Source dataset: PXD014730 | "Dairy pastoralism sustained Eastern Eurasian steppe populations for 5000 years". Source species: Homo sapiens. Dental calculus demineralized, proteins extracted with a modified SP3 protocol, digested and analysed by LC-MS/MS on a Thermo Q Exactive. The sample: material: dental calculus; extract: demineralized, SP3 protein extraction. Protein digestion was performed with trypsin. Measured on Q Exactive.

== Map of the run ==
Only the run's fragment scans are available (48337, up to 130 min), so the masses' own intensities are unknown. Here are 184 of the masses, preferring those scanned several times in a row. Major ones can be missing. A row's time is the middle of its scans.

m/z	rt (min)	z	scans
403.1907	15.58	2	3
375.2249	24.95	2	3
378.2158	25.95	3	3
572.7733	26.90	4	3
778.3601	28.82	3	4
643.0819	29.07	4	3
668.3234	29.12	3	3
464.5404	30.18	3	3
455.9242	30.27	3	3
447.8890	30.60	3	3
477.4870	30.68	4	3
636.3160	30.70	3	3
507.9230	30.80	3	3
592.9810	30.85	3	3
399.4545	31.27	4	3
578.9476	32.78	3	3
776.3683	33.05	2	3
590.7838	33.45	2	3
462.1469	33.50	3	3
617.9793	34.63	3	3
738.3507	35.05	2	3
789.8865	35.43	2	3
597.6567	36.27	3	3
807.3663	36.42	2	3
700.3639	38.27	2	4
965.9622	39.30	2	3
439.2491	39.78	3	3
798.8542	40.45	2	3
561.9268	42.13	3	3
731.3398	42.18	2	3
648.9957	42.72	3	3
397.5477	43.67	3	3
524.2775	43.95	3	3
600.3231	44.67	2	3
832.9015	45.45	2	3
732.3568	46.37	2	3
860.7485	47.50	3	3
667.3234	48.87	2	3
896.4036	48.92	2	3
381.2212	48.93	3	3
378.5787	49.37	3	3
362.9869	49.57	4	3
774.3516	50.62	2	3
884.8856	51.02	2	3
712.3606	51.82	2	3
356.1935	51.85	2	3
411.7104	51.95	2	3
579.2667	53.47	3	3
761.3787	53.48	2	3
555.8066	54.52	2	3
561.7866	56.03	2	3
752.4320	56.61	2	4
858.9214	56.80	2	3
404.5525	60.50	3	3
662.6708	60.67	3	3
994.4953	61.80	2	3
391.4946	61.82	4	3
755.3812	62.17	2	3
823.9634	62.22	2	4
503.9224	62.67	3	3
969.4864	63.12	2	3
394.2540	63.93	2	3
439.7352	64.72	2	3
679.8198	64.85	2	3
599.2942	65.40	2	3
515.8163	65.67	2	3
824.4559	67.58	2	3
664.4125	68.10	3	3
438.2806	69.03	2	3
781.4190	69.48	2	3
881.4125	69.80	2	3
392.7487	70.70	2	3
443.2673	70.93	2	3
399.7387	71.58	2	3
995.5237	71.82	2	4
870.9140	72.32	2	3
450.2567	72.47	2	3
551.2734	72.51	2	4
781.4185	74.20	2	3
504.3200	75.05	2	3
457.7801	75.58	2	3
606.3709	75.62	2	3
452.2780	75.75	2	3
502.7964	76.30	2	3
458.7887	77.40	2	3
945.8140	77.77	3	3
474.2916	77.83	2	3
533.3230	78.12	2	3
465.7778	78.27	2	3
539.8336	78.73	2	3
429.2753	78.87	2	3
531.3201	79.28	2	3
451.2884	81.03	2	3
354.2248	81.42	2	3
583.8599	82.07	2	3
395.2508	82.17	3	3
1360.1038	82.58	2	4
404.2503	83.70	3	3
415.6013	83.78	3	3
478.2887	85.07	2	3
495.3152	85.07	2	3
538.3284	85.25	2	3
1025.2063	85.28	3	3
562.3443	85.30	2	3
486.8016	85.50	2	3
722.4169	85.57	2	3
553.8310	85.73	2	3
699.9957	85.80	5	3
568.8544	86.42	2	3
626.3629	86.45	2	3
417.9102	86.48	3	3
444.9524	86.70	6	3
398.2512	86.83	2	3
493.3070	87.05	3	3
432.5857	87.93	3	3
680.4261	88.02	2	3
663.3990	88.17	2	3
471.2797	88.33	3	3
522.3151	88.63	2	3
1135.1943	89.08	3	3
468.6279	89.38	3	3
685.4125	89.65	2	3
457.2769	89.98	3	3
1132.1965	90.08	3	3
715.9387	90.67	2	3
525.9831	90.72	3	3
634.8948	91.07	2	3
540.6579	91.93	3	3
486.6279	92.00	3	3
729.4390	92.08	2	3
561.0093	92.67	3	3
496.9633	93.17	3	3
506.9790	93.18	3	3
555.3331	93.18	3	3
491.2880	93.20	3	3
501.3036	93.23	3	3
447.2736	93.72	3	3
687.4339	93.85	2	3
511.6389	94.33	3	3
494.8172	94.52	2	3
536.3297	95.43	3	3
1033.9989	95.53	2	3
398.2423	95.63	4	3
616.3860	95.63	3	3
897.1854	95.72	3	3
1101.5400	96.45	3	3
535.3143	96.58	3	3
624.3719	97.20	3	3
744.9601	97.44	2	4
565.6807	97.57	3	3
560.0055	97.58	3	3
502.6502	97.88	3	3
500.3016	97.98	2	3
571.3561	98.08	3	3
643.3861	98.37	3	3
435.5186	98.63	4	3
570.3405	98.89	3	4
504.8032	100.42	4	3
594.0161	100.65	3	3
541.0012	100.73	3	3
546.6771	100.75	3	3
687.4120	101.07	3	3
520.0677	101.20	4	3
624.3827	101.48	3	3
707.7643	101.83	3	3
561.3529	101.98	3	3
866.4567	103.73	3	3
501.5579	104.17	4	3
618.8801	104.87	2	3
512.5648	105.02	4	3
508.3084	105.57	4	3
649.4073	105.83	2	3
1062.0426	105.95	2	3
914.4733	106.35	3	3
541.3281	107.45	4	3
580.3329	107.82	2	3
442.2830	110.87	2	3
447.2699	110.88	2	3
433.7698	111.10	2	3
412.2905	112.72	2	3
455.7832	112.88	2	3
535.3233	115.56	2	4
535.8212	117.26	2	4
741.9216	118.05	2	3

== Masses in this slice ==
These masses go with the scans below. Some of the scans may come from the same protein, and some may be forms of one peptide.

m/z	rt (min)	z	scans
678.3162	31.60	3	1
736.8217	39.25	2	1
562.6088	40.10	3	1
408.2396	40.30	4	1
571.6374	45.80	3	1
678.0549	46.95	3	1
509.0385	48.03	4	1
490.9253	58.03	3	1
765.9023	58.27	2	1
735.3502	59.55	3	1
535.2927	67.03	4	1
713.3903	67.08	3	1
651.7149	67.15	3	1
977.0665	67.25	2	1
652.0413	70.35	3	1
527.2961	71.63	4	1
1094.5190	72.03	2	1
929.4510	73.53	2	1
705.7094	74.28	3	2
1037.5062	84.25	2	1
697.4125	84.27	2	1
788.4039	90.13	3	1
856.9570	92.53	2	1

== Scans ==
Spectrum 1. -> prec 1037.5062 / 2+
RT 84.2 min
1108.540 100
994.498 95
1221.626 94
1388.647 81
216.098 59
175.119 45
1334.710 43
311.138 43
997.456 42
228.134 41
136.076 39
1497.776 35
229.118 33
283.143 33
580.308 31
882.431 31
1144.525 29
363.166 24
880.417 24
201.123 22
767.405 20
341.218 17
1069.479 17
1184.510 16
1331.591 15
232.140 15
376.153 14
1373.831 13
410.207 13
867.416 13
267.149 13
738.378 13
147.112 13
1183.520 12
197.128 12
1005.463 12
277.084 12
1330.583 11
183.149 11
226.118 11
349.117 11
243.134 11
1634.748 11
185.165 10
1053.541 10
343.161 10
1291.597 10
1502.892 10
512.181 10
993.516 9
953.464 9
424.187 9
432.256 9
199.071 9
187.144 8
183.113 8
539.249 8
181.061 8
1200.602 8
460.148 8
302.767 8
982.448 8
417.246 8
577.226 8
Plausible peptides:
* VENSM[Oxidation]YIINPW[Dioxidation]VYLER (confidence 0.85)
Fragment ions: 136.076 -> immonium Y | 175.119 -> y1 | 201.123 -> a2 | 228.134 -> int. IN | 229.118 -> b2 | 243.134 -> int. LE | 341.218 -> int. IIN | 343.161 -> b3 | 349.117 -> int. NSM[Oxidation] | 417.246 -> y3 | 424.187 -> int. M[Oxidation]YI | 512.181 -> int. NSM[Oxidation]Y | 577.226 -> b5 | 580.308 -> y4 | 880.417 -> y6-NH3 | 994.498 -> y7 | 1108.540 -> y8 | 1221.626 -> y9 | 1334.710 -> y10 | 1497.776 -> y11

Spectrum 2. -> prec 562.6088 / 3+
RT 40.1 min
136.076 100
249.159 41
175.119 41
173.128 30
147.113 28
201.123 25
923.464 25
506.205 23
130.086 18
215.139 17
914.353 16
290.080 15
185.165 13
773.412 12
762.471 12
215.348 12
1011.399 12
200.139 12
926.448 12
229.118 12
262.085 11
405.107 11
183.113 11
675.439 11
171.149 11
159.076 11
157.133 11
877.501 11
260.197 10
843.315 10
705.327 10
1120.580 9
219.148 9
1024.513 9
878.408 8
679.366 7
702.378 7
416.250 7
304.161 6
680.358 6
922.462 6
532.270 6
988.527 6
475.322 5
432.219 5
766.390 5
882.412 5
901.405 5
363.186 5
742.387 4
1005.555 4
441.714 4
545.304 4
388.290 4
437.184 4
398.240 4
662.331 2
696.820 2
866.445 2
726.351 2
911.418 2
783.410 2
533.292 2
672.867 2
Plausible peptides:
* YIC[Carbamidomethyl]EN[Deamidated]QDSISSKLK (confidence 0.95)
* YIC[Carbamidomethyl]ENQ[Deamidated]DSISSKLK (confidence 0.05)
Same sequence; the site is what is uncertain.
Fragment ions (best match): 130.086 -> y1-NH3 | 136.076 -> immonium Y | 147.113 -> y1 | 249.159 -> a2 | 260.197 -> y2 | 388.290 -> y3 | 405.107 -> int. C[Carbamidomethyl]EN[Deamidated] | 416.250 -> int. ISSK | 437.184 -> b3 | 475.322 -> y4 | 675.439 -> y6 | 696.820 -> y12-NH3++ | 705.327 -> y12++ | 762.471 -> y7 | 877.501 -> y8 | 988.527 -> y9-NH3 | 1005.555 -> y9 | 1120.580 -> y10

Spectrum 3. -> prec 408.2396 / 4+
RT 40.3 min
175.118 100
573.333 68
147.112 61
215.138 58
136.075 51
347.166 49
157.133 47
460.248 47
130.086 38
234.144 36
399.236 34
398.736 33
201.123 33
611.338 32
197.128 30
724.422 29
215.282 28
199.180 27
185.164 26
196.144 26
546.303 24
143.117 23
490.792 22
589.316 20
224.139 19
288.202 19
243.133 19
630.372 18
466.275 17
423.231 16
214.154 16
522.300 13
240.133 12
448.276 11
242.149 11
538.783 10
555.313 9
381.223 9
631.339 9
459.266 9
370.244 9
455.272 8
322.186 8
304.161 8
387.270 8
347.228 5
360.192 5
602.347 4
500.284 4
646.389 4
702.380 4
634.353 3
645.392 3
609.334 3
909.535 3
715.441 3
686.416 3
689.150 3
Plausible peptides:
* ELGLARRVPDSLFR as its M+1 isotope (confidence 0.99)
Fragment ions: 175.118 -> y1 | 215.138 -> a2 | 242.149 -> int. GLA | 243.133 -> b2 | 322.186 -> y2 | 448.276 -> b8++ | 522.300 -> y4 | 573.333 -> y9++ | 589.316 -> b11-NH3++

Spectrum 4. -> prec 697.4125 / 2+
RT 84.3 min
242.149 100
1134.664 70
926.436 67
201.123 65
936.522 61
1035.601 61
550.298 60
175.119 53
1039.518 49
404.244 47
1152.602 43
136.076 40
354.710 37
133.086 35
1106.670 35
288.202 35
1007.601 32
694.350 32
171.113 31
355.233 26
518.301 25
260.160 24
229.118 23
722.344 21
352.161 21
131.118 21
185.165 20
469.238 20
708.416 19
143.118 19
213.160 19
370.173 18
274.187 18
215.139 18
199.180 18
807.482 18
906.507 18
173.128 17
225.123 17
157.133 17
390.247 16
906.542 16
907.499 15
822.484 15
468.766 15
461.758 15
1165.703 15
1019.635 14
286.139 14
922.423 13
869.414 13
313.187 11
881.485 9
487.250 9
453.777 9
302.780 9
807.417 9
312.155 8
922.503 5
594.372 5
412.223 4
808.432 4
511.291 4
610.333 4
Plausible peptides:
* DIPQRLVNVVLGA (confidence 0.99)
Fragment ions: 201.123 -> a2 | 229.118 -> b2 | 242.149 -> y3-H2O | 260.160 -> y3 | 313.187 -> int. VNV | 468.766 -> b8++ | 518.301 -> b9++ | 594.372 -> int. PQRLV | 610.333 -> b5 | 708.416 -> int. PQRLVN | 822.484 -> b7 | 936.522 -> b8 | 1007.601 -> a9 | 1035.601 -> b9 | 1106.670 -> a10 | 1134.664 -> b10 | 1165.703 -> y11

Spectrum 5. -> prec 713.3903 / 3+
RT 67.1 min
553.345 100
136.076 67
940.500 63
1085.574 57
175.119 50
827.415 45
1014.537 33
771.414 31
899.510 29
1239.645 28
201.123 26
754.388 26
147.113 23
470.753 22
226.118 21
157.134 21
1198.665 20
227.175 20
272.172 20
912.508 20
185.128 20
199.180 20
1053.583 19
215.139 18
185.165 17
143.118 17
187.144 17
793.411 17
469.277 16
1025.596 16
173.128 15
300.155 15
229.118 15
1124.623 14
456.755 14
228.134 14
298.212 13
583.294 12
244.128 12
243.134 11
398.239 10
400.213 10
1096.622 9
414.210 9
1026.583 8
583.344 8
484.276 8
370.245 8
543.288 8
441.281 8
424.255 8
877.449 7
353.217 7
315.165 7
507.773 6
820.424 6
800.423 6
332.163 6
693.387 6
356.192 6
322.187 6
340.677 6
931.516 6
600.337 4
Plausible peptides:
* GSRPQGPFLIADKW[Dioxidation]PALPR (confidence 0.90)
Fragment ions: 157.134 -> int. IA-CO | 175.119 -> y1 | 185.128 -> int. IA | 199.180 -> int. LI-CO | 226.118 -> int. PQ | 227.175 -> int. LI | 244.128 -> int. DK | 272.172 -> y2 | 298.212 -> int. LIA | 300.155 -> int. IAD | 315.165 -> int. ADK | 332.163 -> b7-NH3++ | 340.677 -> b7++ | 414.210 -> b8++ | 470.753 -> b9++ | 507.773 -> y8++ | 543.288 -> y9++ | 553.345 -> y5 | 583.294 -> b6 | 754.388 -> y6-NH3 | 771.414 -> y6 | 793.411 -> b14++ | 827.415 -> b8 | 877.449 -> b16++ | 899.510 -> y7 | 912.508 -> a9 | 940.500 -> b9 | 1014.537 -> y8 | 1053.583 -> b10 | 1085.574 -> y9 | 1096.622 -> a11 | 1124.623 -> b11 | 1198.665 -> y10 | 1239.645 -> b12

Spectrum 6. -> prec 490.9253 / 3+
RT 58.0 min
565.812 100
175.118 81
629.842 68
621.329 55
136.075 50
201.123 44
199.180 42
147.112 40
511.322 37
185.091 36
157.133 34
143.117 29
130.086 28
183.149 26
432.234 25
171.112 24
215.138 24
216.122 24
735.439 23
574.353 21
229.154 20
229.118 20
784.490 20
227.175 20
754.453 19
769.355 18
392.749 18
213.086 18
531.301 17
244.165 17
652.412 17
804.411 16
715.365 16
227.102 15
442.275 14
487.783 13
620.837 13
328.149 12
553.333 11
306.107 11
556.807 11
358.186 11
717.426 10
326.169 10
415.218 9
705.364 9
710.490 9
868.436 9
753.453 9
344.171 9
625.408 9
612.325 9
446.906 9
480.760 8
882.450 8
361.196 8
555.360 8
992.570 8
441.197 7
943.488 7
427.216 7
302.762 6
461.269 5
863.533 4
Plausible peptides:
* DPQGIRAW[Oxidation]VAWR (confidence 0.75)
Fragment ions: 175.118 -> y1 | 185.091 -> a2 | 213.086 -> b2 | 344.171 -> y2-NH3 | 361.196 -> y2 | 432.234 -> y3 | 480.760 -> y7++ | 531.301 -> y4 | 565.812 -> y9++ | 621.329 -> y10-NH3++ | 629.842 -> y10++ | 804.411 -> y6 | 943.488 -> y7-NH3

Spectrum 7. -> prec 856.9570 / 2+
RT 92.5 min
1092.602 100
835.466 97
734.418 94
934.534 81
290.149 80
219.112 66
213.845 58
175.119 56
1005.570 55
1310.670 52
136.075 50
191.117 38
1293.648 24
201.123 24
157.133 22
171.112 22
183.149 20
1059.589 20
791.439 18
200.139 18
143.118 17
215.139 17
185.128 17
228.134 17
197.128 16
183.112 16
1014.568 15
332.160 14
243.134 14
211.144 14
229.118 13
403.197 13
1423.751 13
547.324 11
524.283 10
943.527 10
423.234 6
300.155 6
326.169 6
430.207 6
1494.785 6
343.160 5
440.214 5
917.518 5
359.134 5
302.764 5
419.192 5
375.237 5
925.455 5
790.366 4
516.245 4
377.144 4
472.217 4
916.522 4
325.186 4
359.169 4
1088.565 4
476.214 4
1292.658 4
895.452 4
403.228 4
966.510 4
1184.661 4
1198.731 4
Plausible peptides:
* AFALW[Dioxidation]SAVTPLTFTR (confidence 0.90)
Fragment ions: 143.118 -> int. AV-CO | 157.133 -> int. AL-CO | 171.112 -> int. AV | 175.119 -> y1 | 183.112 -> int. VT-H2O | 183.149 -> int. PL-CO | 185.128 -> int. AL | 191.117 -> a2 | 197.128 -> int. LT-H2O | 201.123 -> int. VT | 211.144 -> int. PL | 215.139 -> int. LT | 219.112 -> b2 | 290.149 -> b3 | 332.160 -> int. LW[Dioxidation] | 359.134 -> int. W[Dioxidation]SA-H2O | 375.237 -> a4 | 377.144 -> int. W[Dioxidation]SA | 403.197 -> int. ALW[Dioxidation] | 403.228 -> b4 | 419.192 -> int. LW[Dioxidation]S | 423.234 -> y3 | 476.214 -> int. W[Dioxidation]SAV | 524.283 -> y4 | 734.418 -> y6 | 835.466 -> y7 | 916.522 -> y8-H2O | 934.534 -> y8 | 1005.570 -> y9 | 1092.602 -> y10 | 1292.658 -> y11-H2O | 1293.648 -> y11-NH3 | 1310.670 -> y11 | 1423.751 -> y12 | 1494.785 -> y13

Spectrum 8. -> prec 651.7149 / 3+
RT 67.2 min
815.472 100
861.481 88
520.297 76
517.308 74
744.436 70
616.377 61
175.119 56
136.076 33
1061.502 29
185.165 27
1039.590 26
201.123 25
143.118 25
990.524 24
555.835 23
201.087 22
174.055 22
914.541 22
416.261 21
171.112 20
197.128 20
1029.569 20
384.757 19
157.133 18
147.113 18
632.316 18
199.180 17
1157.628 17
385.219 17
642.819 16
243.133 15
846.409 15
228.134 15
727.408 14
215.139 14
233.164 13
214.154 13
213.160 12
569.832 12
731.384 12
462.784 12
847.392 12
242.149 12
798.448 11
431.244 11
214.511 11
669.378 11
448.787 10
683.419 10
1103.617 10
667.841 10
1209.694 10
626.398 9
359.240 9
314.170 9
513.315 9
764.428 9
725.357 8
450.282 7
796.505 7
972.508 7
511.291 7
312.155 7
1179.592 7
Plausible peptides:
* RLDKLGLGADVAQVTGALR (confidence 0.99)
Fragment ions: 143.118 -> int. LG-CO | 171.112 -> int. LG | 175.119 -> y1 | 201.123 -> int. VT | 228.134 -> int. QV | 242.149 -> int. LGA | 359.240 -> y3 | 385.219 -> b3 | 416.261 -> y4 | 462.784 -> b9++ | 511.291 -> b10-H2O++ | 513.315 -> b4 | 517.308 -> y5 | 520.297 -> b10++ | 569.832 -> b11++ | 616.377 -> y6 | 626.398 -> b5 | 669.378 -> b13++ | 683.419 -> b6 | 727.408 -> y7-NH3 | 744.436 -> y7 | 796.505 -> b7 | 798.448 -> y8-NH3 | 815.472 -> y8 | 914.541 -> y9 | 1029.569 -> y10 | 1039.590 -> b10 | 1157.628 -> y12 | 1209.694 -> b12

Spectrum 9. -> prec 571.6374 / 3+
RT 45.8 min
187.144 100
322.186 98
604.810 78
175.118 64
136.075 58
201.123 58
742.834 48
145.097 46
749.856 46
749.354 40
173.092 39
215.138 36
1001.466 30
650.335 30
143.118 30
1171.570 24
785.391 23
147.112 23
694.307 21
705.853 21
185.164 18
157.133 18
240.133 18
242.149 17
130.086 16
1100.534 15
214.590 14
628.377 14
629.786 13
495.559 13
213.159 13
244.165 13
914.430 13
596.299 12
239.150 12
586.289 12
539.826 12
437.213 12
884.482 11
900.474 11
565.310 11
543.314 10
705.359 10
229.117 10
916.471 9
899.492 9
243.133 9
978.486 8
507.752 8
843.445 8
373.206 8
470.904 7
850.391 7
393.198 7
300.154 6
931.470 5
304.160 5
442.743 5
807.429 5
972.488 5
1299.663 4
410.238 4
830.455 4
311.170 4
Plausible peptides:
* TAIQKAVSEGYKDFR (confidence 0.99)
Fragment ions: 136.075 -> immonium Y | 145.097 -> a2 | 173.092 -> b2 | 175.118 -> y1 | 322.186 -> y2 | 393.198 -> y6++ | 437.213 -> y3 | 565.310 -> y4 | 586.289 -> y10++ | 650.335 -> y11++ | 705.359 -> y12-H2O++ | 705.853 -> y12-NH3++ | 785.391 -> y6 | 914.430 -> y7 | 1001.466 -> y8 | 1100.534 -> y9 | 1171.570 -> y10 | 1299.663 -> y11

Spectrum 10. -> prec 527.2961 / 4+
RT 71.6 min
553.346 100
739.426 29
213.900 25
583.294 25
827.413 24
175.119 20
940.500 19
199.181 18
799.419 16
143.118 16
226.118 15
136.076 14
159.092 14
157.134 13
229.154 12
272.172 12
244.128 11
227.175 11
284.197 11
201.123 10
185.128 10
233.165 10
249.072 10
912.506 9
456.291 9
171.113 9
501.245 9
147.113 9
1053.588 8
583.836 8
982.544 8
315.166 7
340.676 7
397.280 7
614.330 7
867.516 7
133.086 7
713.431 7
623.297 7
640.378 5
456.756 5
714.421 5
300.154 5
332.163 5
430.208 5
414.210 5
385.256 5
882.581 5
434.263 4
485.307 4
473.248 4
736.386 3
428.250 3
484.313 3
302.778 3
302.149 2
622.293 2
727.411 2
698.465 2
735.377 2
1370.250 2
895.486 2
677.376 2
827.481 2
Against scan 5, this peptide measures about 31.99 Da lighter. Recurring here: scan 5's b7++, b8, b8++, b9, b10, y1, y2 and y5. Moved by the same mass: that scan's y6 to 739.426, y7 to 867.516, y8 to 982.544.
Plausible peptides:
* GSRPQGPFLIADKWPALPR (confidence 0.99)
Fragment ions: 157.134 -> int. IA-CO | 159.092 -> immonium W | 175.119 -> y1 | 185.128 -> int. IA | 199.181 -> int. LI-CO | 226.118 -> int. PQ | 227.175 -> int. LI | 244.128 -> int. DK | 272.172 -> y2 | 300.154 -> int. IAD | 302.149 -> int. GPF | 315.166 -> int. ADK | 332.163 -> b7-NH3++ | 340.676 -> b7++ | 385.256 -> y3 | 414.210 -> b8++ | 428.250 -> int. IADK | 430.208 -> int. DKW | 434.263 -> y7++ | 456.291 -> y4 | 501.245 -> int. ADKW | 553.346 -> y5 | 583.294 -> b6 | 583.836 -> y10++ | 640.378 -> y11++ | 739.426 -> y6 | 799.419 -> a8 | 827.413 -> b8 | 867.516 -> y7 | 912.506 -> a9 | 940.500 -> b9 | 982.544 -> y8 | 1053.588 -> b10

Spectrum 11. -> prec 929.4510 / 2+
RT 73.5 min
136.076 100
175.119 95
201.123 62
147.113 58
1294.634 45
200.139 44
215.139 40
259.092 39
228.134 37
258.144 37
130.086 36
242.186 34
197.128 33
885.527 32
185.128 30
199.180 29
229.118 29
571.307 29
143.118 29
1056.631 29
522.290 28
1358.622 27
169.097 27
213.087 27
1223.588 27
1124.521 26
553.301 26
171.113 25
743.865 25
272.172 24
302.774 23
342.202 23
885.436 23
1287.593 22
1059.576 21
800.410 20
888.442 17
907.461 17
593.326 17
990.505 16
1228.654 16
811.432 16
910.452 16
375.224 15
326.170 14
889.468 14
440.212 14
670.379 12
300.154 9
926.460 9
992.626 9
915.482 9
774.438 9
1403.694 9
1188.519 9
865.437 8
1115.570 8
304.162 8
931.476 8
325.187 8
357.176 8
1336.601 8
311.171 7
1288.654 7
Plausible peptides:
* EQ[Deamidated]LKAVM[Oxidation]DDFAAFVEK (confidence 0.98)
Fragment ions: 130.086 -> y1-NH3 | 147.113 -> y1 | 258.144 -> y2-H2O | 259.092 -> b2 | 375.224 -> y3 | 522.290 -> y4 | 553.301 -> b5-H2O | 571.307 -> b5 | 593.326 -> y5 | 670.379 -> b6 | 743.865 -> y13++ | 800.410 -> y14++ | 811.432 -> y7 | 926.460 -> y8 | 1124.521 -> y10-CH4SO | 1188.519 -> y10 | 1223.588 -> y11-CH4SO | 1287.593 -> y11 | 1294.634 -> y12-CH4SO | 1336.601 -> b12 | 1358.622 -> y12

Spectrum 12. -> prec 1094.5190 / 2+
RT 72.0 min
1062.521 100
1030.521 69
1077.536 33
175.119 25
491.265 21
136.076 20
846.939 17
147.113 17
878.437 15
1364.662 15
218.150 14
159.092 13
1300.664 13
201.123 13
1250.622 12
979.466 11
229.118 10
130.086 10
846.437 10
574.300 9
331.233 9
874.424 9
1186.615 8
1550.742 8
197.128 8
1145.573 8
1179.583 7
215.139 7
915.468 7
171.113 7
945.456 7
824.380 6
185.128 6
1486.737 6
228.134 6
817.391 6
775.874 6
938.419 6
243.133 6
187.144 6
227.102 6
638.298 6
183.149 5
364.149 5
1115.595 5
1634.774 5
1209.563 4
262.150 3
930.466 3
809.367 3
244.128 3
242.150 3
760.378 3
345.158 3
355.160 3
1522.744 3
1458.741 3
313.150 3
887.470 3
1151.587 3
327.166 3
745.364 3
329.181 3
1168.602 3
Plausible peptides:
* LGM[Oxidation]DGYRGISLANWM[Oxidation]C[Carbamidomethyl]LAK (confidence 0.99)
Fragment ions: 130.086 -> y1-NH3 | 136.076 -> immonium Y | 147.113 -> y1 | 159.092 -> immonium W | 171.113 -> b2 | 201.123 -> y2-NH3 | 218.150 -> y2 | 331.233 -> y3 | 345.158 -> int. C[Carbamidomethyl]LA | 491.265 -> y4 | 574.300 -> y5-CH4SO | 638.298 -> y5 | 745.364 -> b7-CH4SO | 760.378 -> y6-CH4SO | 775.874 -> b14++ | 809.367 -> b7 | 824.380 -> y6 | 846.437 -> y15-CH4SO++ | 846.939 -> y15-CH4SO++ iso1 | 874.424 -> y7-CH4SO | 878.437 -> y15++ | 915.468 -> b9-CH4SO | 938.419 -> y7 | 945.456 -> y8-CH4SO | 979.466 -> b9 | 1062.521 -> precursor-CH4SO++ | 1145.573 -> y10-CH4SO | 1151.587 -> a11 | 1179.583 -> b11 | 1186.615 -> b12-CH4SO | 1250.622 -> b12 | 1300.664 -> b13-CH4SO | 1364.662 -> b13 | 1486.737 -> b14-CH4SO | 1522.744 -> a14 | 1550.742 -> b14

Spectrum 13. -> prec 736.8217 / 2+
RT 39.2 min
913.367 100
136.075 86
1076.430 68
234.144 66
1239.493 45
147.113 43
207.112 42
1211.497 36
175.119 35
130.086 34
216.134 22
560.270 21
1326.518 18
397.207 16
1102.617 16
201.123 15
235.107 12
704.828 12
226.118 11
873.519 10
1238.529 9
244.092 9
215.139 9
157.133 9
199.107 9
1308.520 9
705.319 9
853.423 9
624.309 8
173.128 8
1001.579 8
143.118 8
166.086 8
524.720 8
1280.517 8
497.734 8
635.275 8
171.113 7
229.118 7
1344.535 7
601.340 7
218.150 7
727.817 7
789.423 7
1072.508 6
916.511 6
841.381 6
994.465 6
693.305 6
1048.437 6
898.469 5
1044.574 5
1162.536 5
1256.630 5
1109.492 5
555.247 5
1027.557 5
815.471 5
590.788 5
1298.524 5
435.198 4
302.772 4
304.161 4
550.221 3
Plausible peptides:
* SFEDRYDYYSK (confidence 0.99)
Fragment ions: 130.086 -> y1-NH3 | 136.075 -> immonium Y | 147.113 -> y1 | 207.112 -> a2 | 216.134 -> y2-H2O | 234.144 -> y2 | 235.107 -> b2 | 397.207 -> y3 | 435.198 -> int. DRY | 497.734 -> y7++ | 550.221 -> int. DRYD | 555.247 -> y8++ | 560.270 -> y4 | 635.275 -> b5 | 693.305 -> y10++ | 727.817 -> precursor-H2O++ | 913.367 -> b7 | 994.465 -> y7 | 1048.437 -> a8 | 1076.430 -> b8 | 1109.492 -> y8 | 1211.497 -> a9 | 1238.529 -> y9 | 1239.493 -> b9 | 1298.524 -> a10 | 1308.520 -> b10-H2O | 1326.518 -> b10

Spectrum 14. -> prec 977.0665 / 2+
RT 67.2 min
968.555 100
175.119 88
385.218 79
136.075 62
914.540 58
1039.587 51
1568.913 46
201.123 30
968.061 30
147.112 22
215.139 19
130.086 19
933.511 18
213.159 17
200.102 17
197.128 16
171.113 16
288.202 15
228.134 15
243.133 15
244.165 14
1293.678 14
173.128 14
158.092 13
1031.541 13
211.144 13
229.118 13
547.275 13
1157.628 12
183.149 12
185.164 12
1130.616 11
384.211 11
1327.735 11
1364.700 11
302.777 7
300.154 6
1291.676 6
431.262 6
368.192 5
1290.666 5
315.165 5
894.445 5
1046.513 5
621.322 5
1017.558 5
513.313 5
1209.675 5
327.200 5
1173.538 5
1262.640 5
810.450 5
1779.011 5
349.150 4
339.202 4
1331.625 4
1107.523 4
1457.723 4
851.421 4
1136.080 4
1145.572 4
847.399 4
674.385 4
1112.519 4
Same neutral mass as scan 8, in a different charge state and at about the same time. The peaks in common include that scan's b3, b4, b10, y1, y9 and y12.
Plausible peptides:
* RLDKLGLGADVAQVTGALR (confidence 0.90)
Fragment ions: 158.092 -> y1-NH3 | 171.113 -> int. LG | 173.128 -> int. VT-CO | 175.119 -> y1 | 200.102 -> int. AQ | 201.123 -> int. VT | 228.134 -> int. QV | 229.118 -> int. LD | 288.202 -> y2 | 368.192 -> b3-NH3 | 385.218 -> b3 | 513.313 -> b4 | 914.540 -> y9 | 968.061 -> precursor-H2O++ | 968.555 -> precursor-NH3++ | 1039.587 -> b10 | 1157.628 -> y12 | 1327.735 -> y14 | 1568.913 -> y16 | 1779.011 -> b18

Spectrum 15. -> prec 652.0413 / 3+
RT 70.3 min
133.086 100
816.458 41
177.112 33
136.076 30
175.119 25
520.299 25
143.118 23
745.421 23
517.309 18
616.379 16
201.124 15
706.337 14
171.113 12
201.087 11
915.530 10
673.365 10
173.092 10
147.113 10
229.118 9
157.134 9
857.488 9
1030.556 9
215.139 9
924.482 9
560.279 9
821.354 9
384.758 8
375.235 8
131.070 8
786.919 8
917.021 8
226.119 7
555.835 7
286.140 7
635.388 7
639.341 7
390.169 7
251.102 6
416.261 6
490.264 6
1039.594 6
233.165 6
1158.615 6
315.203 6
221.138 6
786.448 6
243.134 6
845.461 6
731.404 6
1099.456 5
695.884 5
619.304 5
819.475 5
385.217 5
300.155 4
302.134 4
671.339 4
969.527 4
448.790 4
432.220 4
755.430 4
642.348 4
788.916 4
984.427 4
Compared with scan 8, this peptide measures about 0.98 Da heavier. Recurring here: scan 8's b3, b10, b10++, y1, y4, y5 and y6. Shifted by that mass: scan 8's y7 to 745.421, y8 to 816.458, y9 to 915.530, y10 to 1030.556, y12 to 1158.615.
Plausible peptides:
* RLDKLGLGADVAQ[Deamidated]VTGALR (confidence 0.99)
Fragment ions: 175.119 -> y1 | 286.140 -> int. ADV | 300.155 -> int. VAQ[Deamidated] | 385.217 -> b3 | 416.261 -> y4 | 517.309 -> y5 | 520.299 -> b10++ | 616.379 -> y6 | 745.421 -> y7 | 816.458 -> y8 | 915.530 -> y9 | 1030.556 -> y10 | 1039.594 -> b10 | 1158.615 -> y12

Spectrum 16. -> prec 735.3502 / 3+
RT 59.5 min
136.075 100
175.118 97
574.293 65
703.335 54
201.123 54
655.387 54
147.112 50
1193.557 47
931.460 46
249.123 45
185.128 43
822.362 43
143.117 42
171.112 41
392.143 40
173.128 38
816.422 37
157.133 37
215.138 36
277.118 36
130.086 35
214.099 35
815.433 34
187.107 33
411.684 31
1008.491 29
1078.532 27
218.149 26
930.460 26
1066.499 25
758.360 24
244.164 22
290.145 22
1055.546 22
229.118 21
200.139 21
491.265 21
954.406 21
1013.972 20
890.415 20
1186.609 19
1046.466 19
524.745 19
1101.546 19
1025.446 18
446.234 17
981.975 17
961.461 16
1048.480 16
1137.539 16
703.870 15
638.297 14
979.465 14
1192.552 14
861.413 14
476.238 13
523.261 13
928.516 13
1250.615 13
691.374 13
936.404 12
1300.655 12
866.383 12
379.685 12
Against scan 12, this peptide measures about 16.01 Da heavier. The peaks in common include that scan's b2, b9, b12, y1, y2 and y4. Moved by the same mass: that scan's y7 to 954.406.
Plausible peptides:
* LGM[Oxidation]DGYRGISLANWM[Dioxidation]C[Carbamidomethyl]LAK (confidence 0.60)
* LGM[Oxidation]DGYRGISLANW[Dioxidation]MC[Carbamidomethyl]LAK (confidence 0.30)
Same sequence; the site is what is uncertain.
Fragment ions (best match): 130.086 -> y1-NH3 | 136.075 -> immonium Y | 143.117 -> a2 | 147.112 -> y1 | 171.112 -> b2 | 200.139 -> y2-H2O | 201.123 -> y2-NH3 | 218.149 -> y2 | 491.265 -> y4 | 524.745 -> b10-H2O++ | 866.383 -> b8 | 954.406 -> y7 | 961.461 -> b9-H2O | 979.465 -> b9 | 1025.446 -> y8 | 1048.480 -> b10-H2O | 1066.499 -> b10 | 1250.615 -> b12 | 1300.655 -> b13-CH4SO

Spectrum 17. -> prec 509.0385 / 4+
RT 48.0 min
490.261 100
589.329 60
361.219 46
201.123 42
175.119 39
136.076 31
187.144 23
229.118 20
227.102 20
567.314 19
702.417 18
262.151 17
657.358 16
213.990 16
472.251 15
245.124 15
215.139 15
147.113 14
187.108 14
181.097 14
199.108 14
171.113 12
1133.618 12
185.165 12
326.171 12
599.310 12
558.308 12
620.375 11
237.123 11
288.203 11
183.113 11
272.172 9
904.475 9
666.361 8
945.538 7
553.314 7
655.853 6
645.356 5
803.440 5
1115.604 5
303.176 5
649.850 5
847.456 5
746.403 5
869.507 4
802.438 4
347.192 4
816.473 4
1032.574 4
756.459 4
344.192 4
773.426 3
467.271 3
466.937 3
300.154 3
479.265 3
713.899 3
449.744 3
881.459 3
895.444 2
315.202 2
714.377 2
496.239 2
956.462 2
Plausible peptides:
* YTKKVPQ[Deamidated]VSTPTLVEVSR (confidence 0.95)
Fragment ions: 136.076 -> immonium Y | 171.113 -> int. TP-CO | 175.119 -> y1 | 181.097 -> int. TP-H2O | 187.108 -> int. VS | 187.144 -> int. TL-CO | 199.108 -> int. TP | 201.123 -> int. Q[Deamidated]V-CO | 215.139 -> int. TL | 227.102 -> int. PQ[Deamidated] | 229.118 -> int. Q[Deamidated]V | 237.123 -> a2 | 245.124 -> y2-NH3 | 262.151 -> y2 | 300.154 -> int. TPT | 326.171 -> int. VPQ[Deamidated] | 344.192 -> y3-NH3 | 361.219 -> y3 | 472.251 -> y4-H2O | 490.261 -> y4 | 558.308 -> b15+++ | 567.314 -> b10++ | 589.329 -> y5 | 620.375 -> b5 | 649.850 -> y12-H2O++ | 657.358 -> b12-H2O++ | 666.361 -> b12++ | 702.417 -> y6 | 713.899 -> b13-H2O++ | 945.538 -> b8 | 1032.574 -> b9 | 1115.604 -> b10-H2O | 1133.618 -> b10

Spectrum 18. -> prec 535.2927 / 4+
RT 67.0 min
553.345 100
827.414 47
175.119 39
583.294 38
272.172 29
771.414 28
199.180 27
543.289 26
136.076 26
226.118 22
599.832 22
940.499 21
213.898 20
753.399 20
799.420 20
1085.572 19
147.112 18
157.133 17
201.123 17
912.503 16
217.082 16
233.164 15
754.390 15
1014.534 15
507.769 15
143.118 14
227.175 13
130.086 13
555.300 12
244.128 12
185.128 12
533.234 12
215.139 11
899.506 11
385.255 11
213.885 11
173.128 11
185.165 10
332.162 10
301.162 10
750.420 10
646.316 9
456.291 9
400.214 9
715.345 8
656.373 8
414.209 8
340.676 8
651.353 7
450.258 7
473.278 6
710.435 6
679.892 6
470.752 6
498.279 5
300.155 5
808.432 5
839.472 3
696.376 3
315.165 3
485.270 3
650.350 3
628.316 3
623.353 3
The same neutral mass as scan 5, at another charge and at about the same time. The peaks in common include that scan's y2, y5, y6, y7, y8, y8++, y9 and y9++.
Plausible peptides:
* GSRPQGPFLIADKW[Dioxidation]PALPR (confidence 0.90)
Fragment ions: 157.133 -> int. IA-CO | 175.119 -> y1 | 185.128 -> int. IA | 199.180 -> int. LI-CO | 226.118 -> int. PQ | 227.175 -> int. LI | 244.128 -> int. DK | 272.172 -> y2 | 300.155 -> int. IAD | 301.162 -> b3 | 315.165 -> int. ADK | 332.162 -> b7-NH3++ | 340.676 -> b7++ | 385.255 -> y3 | 414.209 -> b8++ | 450.258 -> y7++ | 456.291 -> y4 | 470.752 -> b9++ | 507.769 -> y8++ | 533.234 -> int. ADKW[Dioxidation] | 543.289 -> y9++ | 553.345 -> y5 | 555.300 -> a6 | 583.294 -> b6 | 599.832 -> y10++ | 656.373 -> y11++ | 754.390 -> y6-NH3 | 771.414 -> y6 | 799.420 -> a8 | 827.414 -> b8 | 899.506 -> y7 | 912.503 -> a9 | 940.499 -> b9 | 1014.534 -> y8 | 1085.572 -> y9

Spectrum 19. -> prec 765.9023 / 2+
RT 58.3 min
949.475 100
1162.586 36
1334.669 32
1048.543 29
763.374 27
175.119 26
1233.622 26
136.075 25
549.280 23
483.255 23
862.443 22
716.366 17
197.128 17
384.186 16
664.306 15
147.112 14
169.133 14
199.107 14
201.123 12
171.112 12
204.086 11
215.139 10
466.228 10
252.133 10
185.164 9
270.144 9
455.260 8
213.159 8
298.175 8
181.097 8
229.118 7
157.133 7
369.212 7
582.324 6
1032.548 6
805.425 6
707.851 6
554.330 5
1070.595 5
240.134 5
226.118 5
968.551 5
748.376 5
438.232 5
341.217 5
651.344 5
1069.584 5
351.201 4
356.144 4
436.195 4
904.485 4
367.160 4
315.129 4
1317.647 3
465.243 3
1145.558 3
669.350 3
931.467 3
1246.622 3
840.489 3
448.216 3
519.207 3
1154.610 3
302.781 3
Plausible peptides:
* VPTANVSVVDLTC[Carbamidomethyl]R (confidence 0.99)
Fragment ions: 169.133 -> a2 | 171.112 -> int. PT-CO | 175.119 -> y1 | 181.097 -> int. PT-H2O | 197.128 -> b2 | 199.107 -> int. PT | 201.123 -> int. DL-CO | 215.139 -> int. LT | 229.118 -> int. DL | 252.133 -> int. PTA-H2O | 270.144 -> int. PTA | 298.175 -> b3 | 341.217 -> a4 | 351.201 -> b4-H2O | 369.212 -> b4 | 384.186 -> int. PTAN | 436.195 -> y3 | 455.260 -> a5 | 465.243 -> b5-H2O | 466.228 -> b5-NH3 | 483.255 -> b5 | 549.280 -> y4 | 554.330 -> a6 | 582.324 -> b6 | 651.344 -> b7-H2O | 664.306 -> y5 | 669.350 -> b7 | 707.851 -> y13-NH3++ | 716.366 -> y13++ | 763.374 -> y6 | 862.443 -> y7 | 931.467 -> y8-H2O | 949.475 -> y8 | 1048.543 -> y9 | 1145.558 -> y10-NH3 | 1162.586 -> y10 | 1233.622 -> y11 | 1317.647 -> y12-NH3 | 1334.669 -> y12

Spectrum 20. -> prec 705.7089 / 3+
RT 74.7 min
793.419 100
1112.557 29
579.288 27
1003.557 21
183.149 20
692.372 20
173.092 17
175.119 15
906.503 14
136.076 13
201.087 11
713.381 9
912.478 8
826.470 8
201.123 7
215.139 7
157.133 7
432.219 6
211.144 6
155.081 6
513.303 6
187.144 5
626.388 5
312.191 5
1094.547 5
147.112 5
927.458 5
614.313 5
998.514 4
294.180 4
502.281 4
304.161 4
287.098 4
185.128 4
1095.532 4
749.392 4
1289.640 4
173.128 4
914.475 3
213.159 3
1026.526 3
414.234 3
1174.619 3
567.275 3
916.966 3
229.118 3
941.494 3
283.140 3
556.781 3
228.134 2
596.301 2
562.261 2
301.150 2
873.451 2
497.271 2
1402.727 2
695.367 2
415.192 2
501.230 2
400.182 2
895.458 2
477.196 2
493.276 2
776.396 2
Plausible peptides:
* AEN[Deamidated]GKLVIN[Deamidated]GNPITIFQER (confidence 0.95)
Fragment ions: 173.092 -> a2 | 175.119 -> y1 | 183.149 -> int. PI-CO | 187.144 -> int. IT-CO | 201.087 -> b2 | 201.123 -> int. IN[Deamidated]-CO | 211.144 -> int. PI | 213.159 -> int. LV | 215.139 -> int. IT | 229.118 -> int. IN[Deamidated] | 287.098 -> int. N[Deamidated]GN | 294.180 -> int. PIT-H2O | 301.150 -> int. N[Deamidated]GK | 304.161 -> y2 | 312.191 -> int. PIT | 400.182 -> int. IN[Deamidated]GN | 414.234 -> int. N[Deamidated]GKL | 415.192 -> y3-NH3 | 432.219 -> y3 | 493.276 -> y8-H2O++ | 501.230 -> b5 | 502.281 -> y8++ | 556.781 -> b11++ | 562.261 -> y4-NH3 | 579.288 -> y4 | 596.301 -> b6-H2O | 614.313 -> b6 | 692.372 -> y5 | 695.367 -> b7-H2O | 713.381 -> b7 | 776.396 -> y6-NH3 | 793.419 -> y6 | 826.470 -> b8 | 906.503 -> y7 | 941.494 -> b9 | 998.514 -> b10 | 1003.557 -> y8 | 1094.547 -> b11-H2O | 1095.532 -> b11-NH3 | 1112.557 -> b11 | 1174.619 -> y10 | 1289.640 -> y11 | 1402.727 -> y12

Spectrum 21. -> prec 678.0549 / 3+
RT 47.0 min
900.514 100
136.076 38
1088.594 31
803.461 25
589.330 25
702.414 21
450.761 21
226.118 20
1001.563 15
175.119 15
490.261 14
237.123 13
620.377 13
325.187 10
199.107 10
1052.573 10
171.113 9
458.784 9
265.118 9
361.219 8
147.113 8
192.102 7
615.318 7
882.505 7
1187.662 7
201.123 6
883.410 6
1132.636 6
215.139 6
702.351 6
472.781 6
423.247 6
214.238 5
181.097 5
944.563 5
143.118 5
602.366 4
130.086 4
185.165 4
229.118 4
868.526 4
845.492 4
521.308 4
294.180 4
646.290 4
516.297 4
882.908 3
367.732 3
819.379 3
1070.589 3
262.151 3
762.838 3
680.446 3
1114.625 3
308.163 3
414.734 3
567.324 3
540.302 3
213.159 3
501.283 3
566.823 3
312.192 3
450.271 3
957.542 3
Relative to scan 17, this peptide measures about 0.98 Da lighter. The peaks in common include scan 17's b5, y1, y2, y3, y4, y5 and y6. Moved by the same mass, divided by the ion's charge: that scan's b8 to 944.563, b10 to 1132.636, b10++ to 566.823.
Plausible peptides:
* YTKKVPQVSTPTLVEVSR (confidence 0.99)
Fragment ions: 136.076 -> immonium Y | 171.113 -> int. TP-CO | 175.119 -> y1 | 181.097 -> int. TP-H2O | 185.165 -> int. LV-CO | 199.107 -> int. TP | 201.123 -> int. VE-CO | 213.159 -> int. LV | 215.139 -> int. TL | 226.118 -> int. PQ | 229.118 -> int. VE | 237.123 -> a2 | 262.151 -> y2 | 265.118 -> b2 | 294.180 -> int. PTL-H2O | 312.192 -> int. PTL | 325.187 -> int. VPQ | 361.219 -> y3 | 414.734 -> b7-NH3++ | 423.247 -> b7++ | 450.761 -> y8++ | 472.781 -> b8++ | 490.261 -> y4 | 501.283 -> y9++ | 516.297 -> b9++ | 521.308 -> b4 | 540.302 -> int. PTLVE | 566.823 -> b10++ | 567.324 -> b10++ iso1 | 589.330 -> y5 | 602.366 -> b5-H2O | 620.377 -> b5 | 702.414 -> y6 | 803.461 -> y7 | 845.492 -> b7 | 882.505 -> y8-H2O | 900.514 -> y8 | 944.563 -> b8 | 1001.563 -> y9 | 1070.589 -> y10-H2O | 1088.594 -> y10 | 1114.625 -> b10-H2O | 1132.636 -> b10 | 1187.662 -> y11

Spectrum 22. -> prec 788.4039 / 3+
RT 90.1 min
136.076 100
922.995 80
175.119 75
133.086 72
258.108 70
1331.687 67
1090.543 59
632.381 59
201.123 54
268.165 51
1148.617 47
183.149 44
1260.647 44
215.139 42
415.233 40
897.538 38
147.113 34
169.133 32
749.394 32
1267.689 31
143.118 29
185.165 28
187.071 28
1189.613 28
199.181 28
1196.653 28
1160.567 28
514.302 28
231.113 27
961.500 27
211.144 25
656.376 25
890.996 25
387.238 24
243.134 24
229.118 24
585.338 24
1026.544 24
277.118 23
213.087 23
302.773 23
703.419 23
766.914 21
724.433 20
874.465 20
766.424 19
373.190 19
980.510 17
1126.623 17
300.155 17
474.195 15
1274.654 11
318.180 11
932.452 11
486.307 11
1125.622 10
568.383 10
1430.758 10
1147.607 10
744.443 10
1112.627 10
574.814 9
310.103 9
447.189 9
Plausible peptides:
* EFLELESIELQNSLVVDEEK (confidence 0.50)
* IPYPGM[Oxidation]TNPEVIQNLERGYR (confidence 0.05)
More than one peptide fits the precursor and some of the fragments.
Fragment ions (best match): 147.113 -> y1 | 277.118 -> b2 | 749.394 -> y13-H2O++ | 922.995 -> y16++ | 961.500 -> b8 | 1090.543 -> b9 | 1160.567 -> y10 | 1331.687 -> b11

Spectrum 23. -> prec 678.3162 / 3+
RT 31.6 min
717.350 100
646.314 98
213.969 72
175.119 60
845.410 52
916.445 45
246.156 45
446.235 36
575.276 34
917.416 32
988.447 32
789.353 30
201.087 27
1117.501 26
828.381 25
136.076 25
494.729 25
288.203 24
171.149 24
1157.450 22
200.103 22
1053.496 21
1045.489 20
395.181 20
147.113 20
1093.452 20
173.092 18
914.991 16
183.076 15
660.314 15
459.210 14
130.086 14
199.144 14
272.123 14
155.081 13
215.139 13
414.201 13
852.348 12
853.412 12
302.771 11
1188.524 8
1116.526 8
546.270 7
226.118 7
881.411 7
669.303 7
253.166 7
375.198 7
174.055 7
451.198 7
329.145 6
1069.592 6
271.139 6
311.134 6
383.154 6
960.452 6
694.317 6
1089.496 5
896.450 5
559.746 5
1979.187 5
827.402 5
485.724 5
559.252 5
Plausible peptides:
* MEEEERLAEQQRAEER (confidence 0.80)
Fragment ions: 175.119 -> y1 | 459.210 -> b7++ | 485.724 -> b8-H2O++ | 494.729 -> b8++ | 559.252 -> b9++ | 916.445 -> y7 | 917.416 -> b7 | 960.452 -> a8 | 988.447 -> b8 | 1045.489 -> y8 | 1089.496 -> a9 | 1116.526 -> y9 | 1117.501 -> b9

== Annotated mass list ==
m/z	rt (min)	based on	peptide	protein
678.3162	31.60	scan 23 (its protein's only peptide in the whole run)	MEEEERLAEQQRAEER (uncertain)	PLEC, if the peptide is right (rests on one peptide)
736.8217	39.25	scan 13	SFEDRYDYYSK	LEG1
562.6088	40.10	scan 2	YIC[Carbamidomethyl]EN[Deamidated]QDSISSKLK (site uncertain)	ALB
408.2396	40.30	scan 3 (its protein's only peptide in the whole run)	ELGLARRVPDSLFR as its M+1 isotope	TDRD6 (rests on one peptide)
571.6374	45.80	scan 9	TAIQKAVSEGYKDFR	CDA
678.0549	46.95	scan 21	YTKKVPQVSTPTLVEVSR	ALB
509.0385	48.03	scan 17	YTKKVPQ[Deamidated]VSTPTLVEVSR	ALB
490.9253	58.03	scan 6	DPQGIRAW[Oxidation]VAWR (uncertain)	LYZ, if the peptide is right
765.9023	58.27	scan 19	VPTANVSVVDLTC[Carbamidomethyl]R	GAPDH
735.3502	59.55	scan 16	LGM[Oxidation]DGYRGISLANWM[Dioxidation]C[Carbamidomethyl]LAK (site uncertain)	LYZ
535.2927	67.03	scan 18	GSRPQGPFLIADKW[Dioxidation]PALPR	MMP9
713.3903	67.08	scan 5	GSRPQGPFLIADKW[Dioxidation]PALPR	MMP9
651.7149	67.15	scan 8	RLDKLGLGADVAQVTGALR	MMP9
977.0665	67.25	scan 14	RLDKLGLGADVAQVTGALR	MMP9
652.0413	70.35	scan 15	RLDKLGLGADVAQ[Deamidated]VTGALR	MMP9
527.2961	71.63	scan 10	GSRPQGPFLIADKWPALPR	MMP9
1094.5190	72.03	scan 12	LGM[Oxidation]DGYRGISLANWM[Oxidation]C[Carbamidomethyl]LAK	LYZ
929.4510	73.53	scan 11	EQ[Deamidated]LKAVM[Oxidation]DDFAAFVEK	ALB
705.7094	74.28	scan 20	AEN[Deamidated]GKLVIN[Deamidated]GNPITIFQER	GAPDH
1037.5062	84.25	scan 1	VENSM[Oxidation]YIINPW[Dioxidation]VYLER	LEG1
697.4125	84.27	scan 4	DIPQRLVNVVLGA	PRTN3
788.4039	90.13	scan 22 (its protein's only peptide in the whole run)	EFLELESIELQNSLVVDEEK (only a guess)	TDRD6, if the peptide is right (rests on one peptide)
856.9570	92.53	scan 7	AFALW[Dioxidation]SAVTPLTFTR	MMP9

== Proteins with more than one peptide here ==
- Scans 1 and 13: 2 peptides of Protein LEG1 homolog (LEG1, Q6P5S2). These scans cover residues 45-60 and 221-231 of its 330 residues.
- Scans 2, 11, 17 and 21: 3 peptides of Albumin (ALB, P02768). These scans cover residues 287-300, 435-452 and 566-581 of its 609 residues.
- Scans 5, 7, 8, 10, 14, 15 and 18: 3 peptides of Matrix metalloproteinase-9 (MMP9, P14780). These scans cover residues 144-158, 547-565 and 600-618 of its 707 residues.
- Scans 19 and 20: 2 peptides of Glyceraldehyde-3-phosphate dehydrogenase (GAPDH, P04406). These scans cover residues 62-80 and 235-248 of its 335 residues.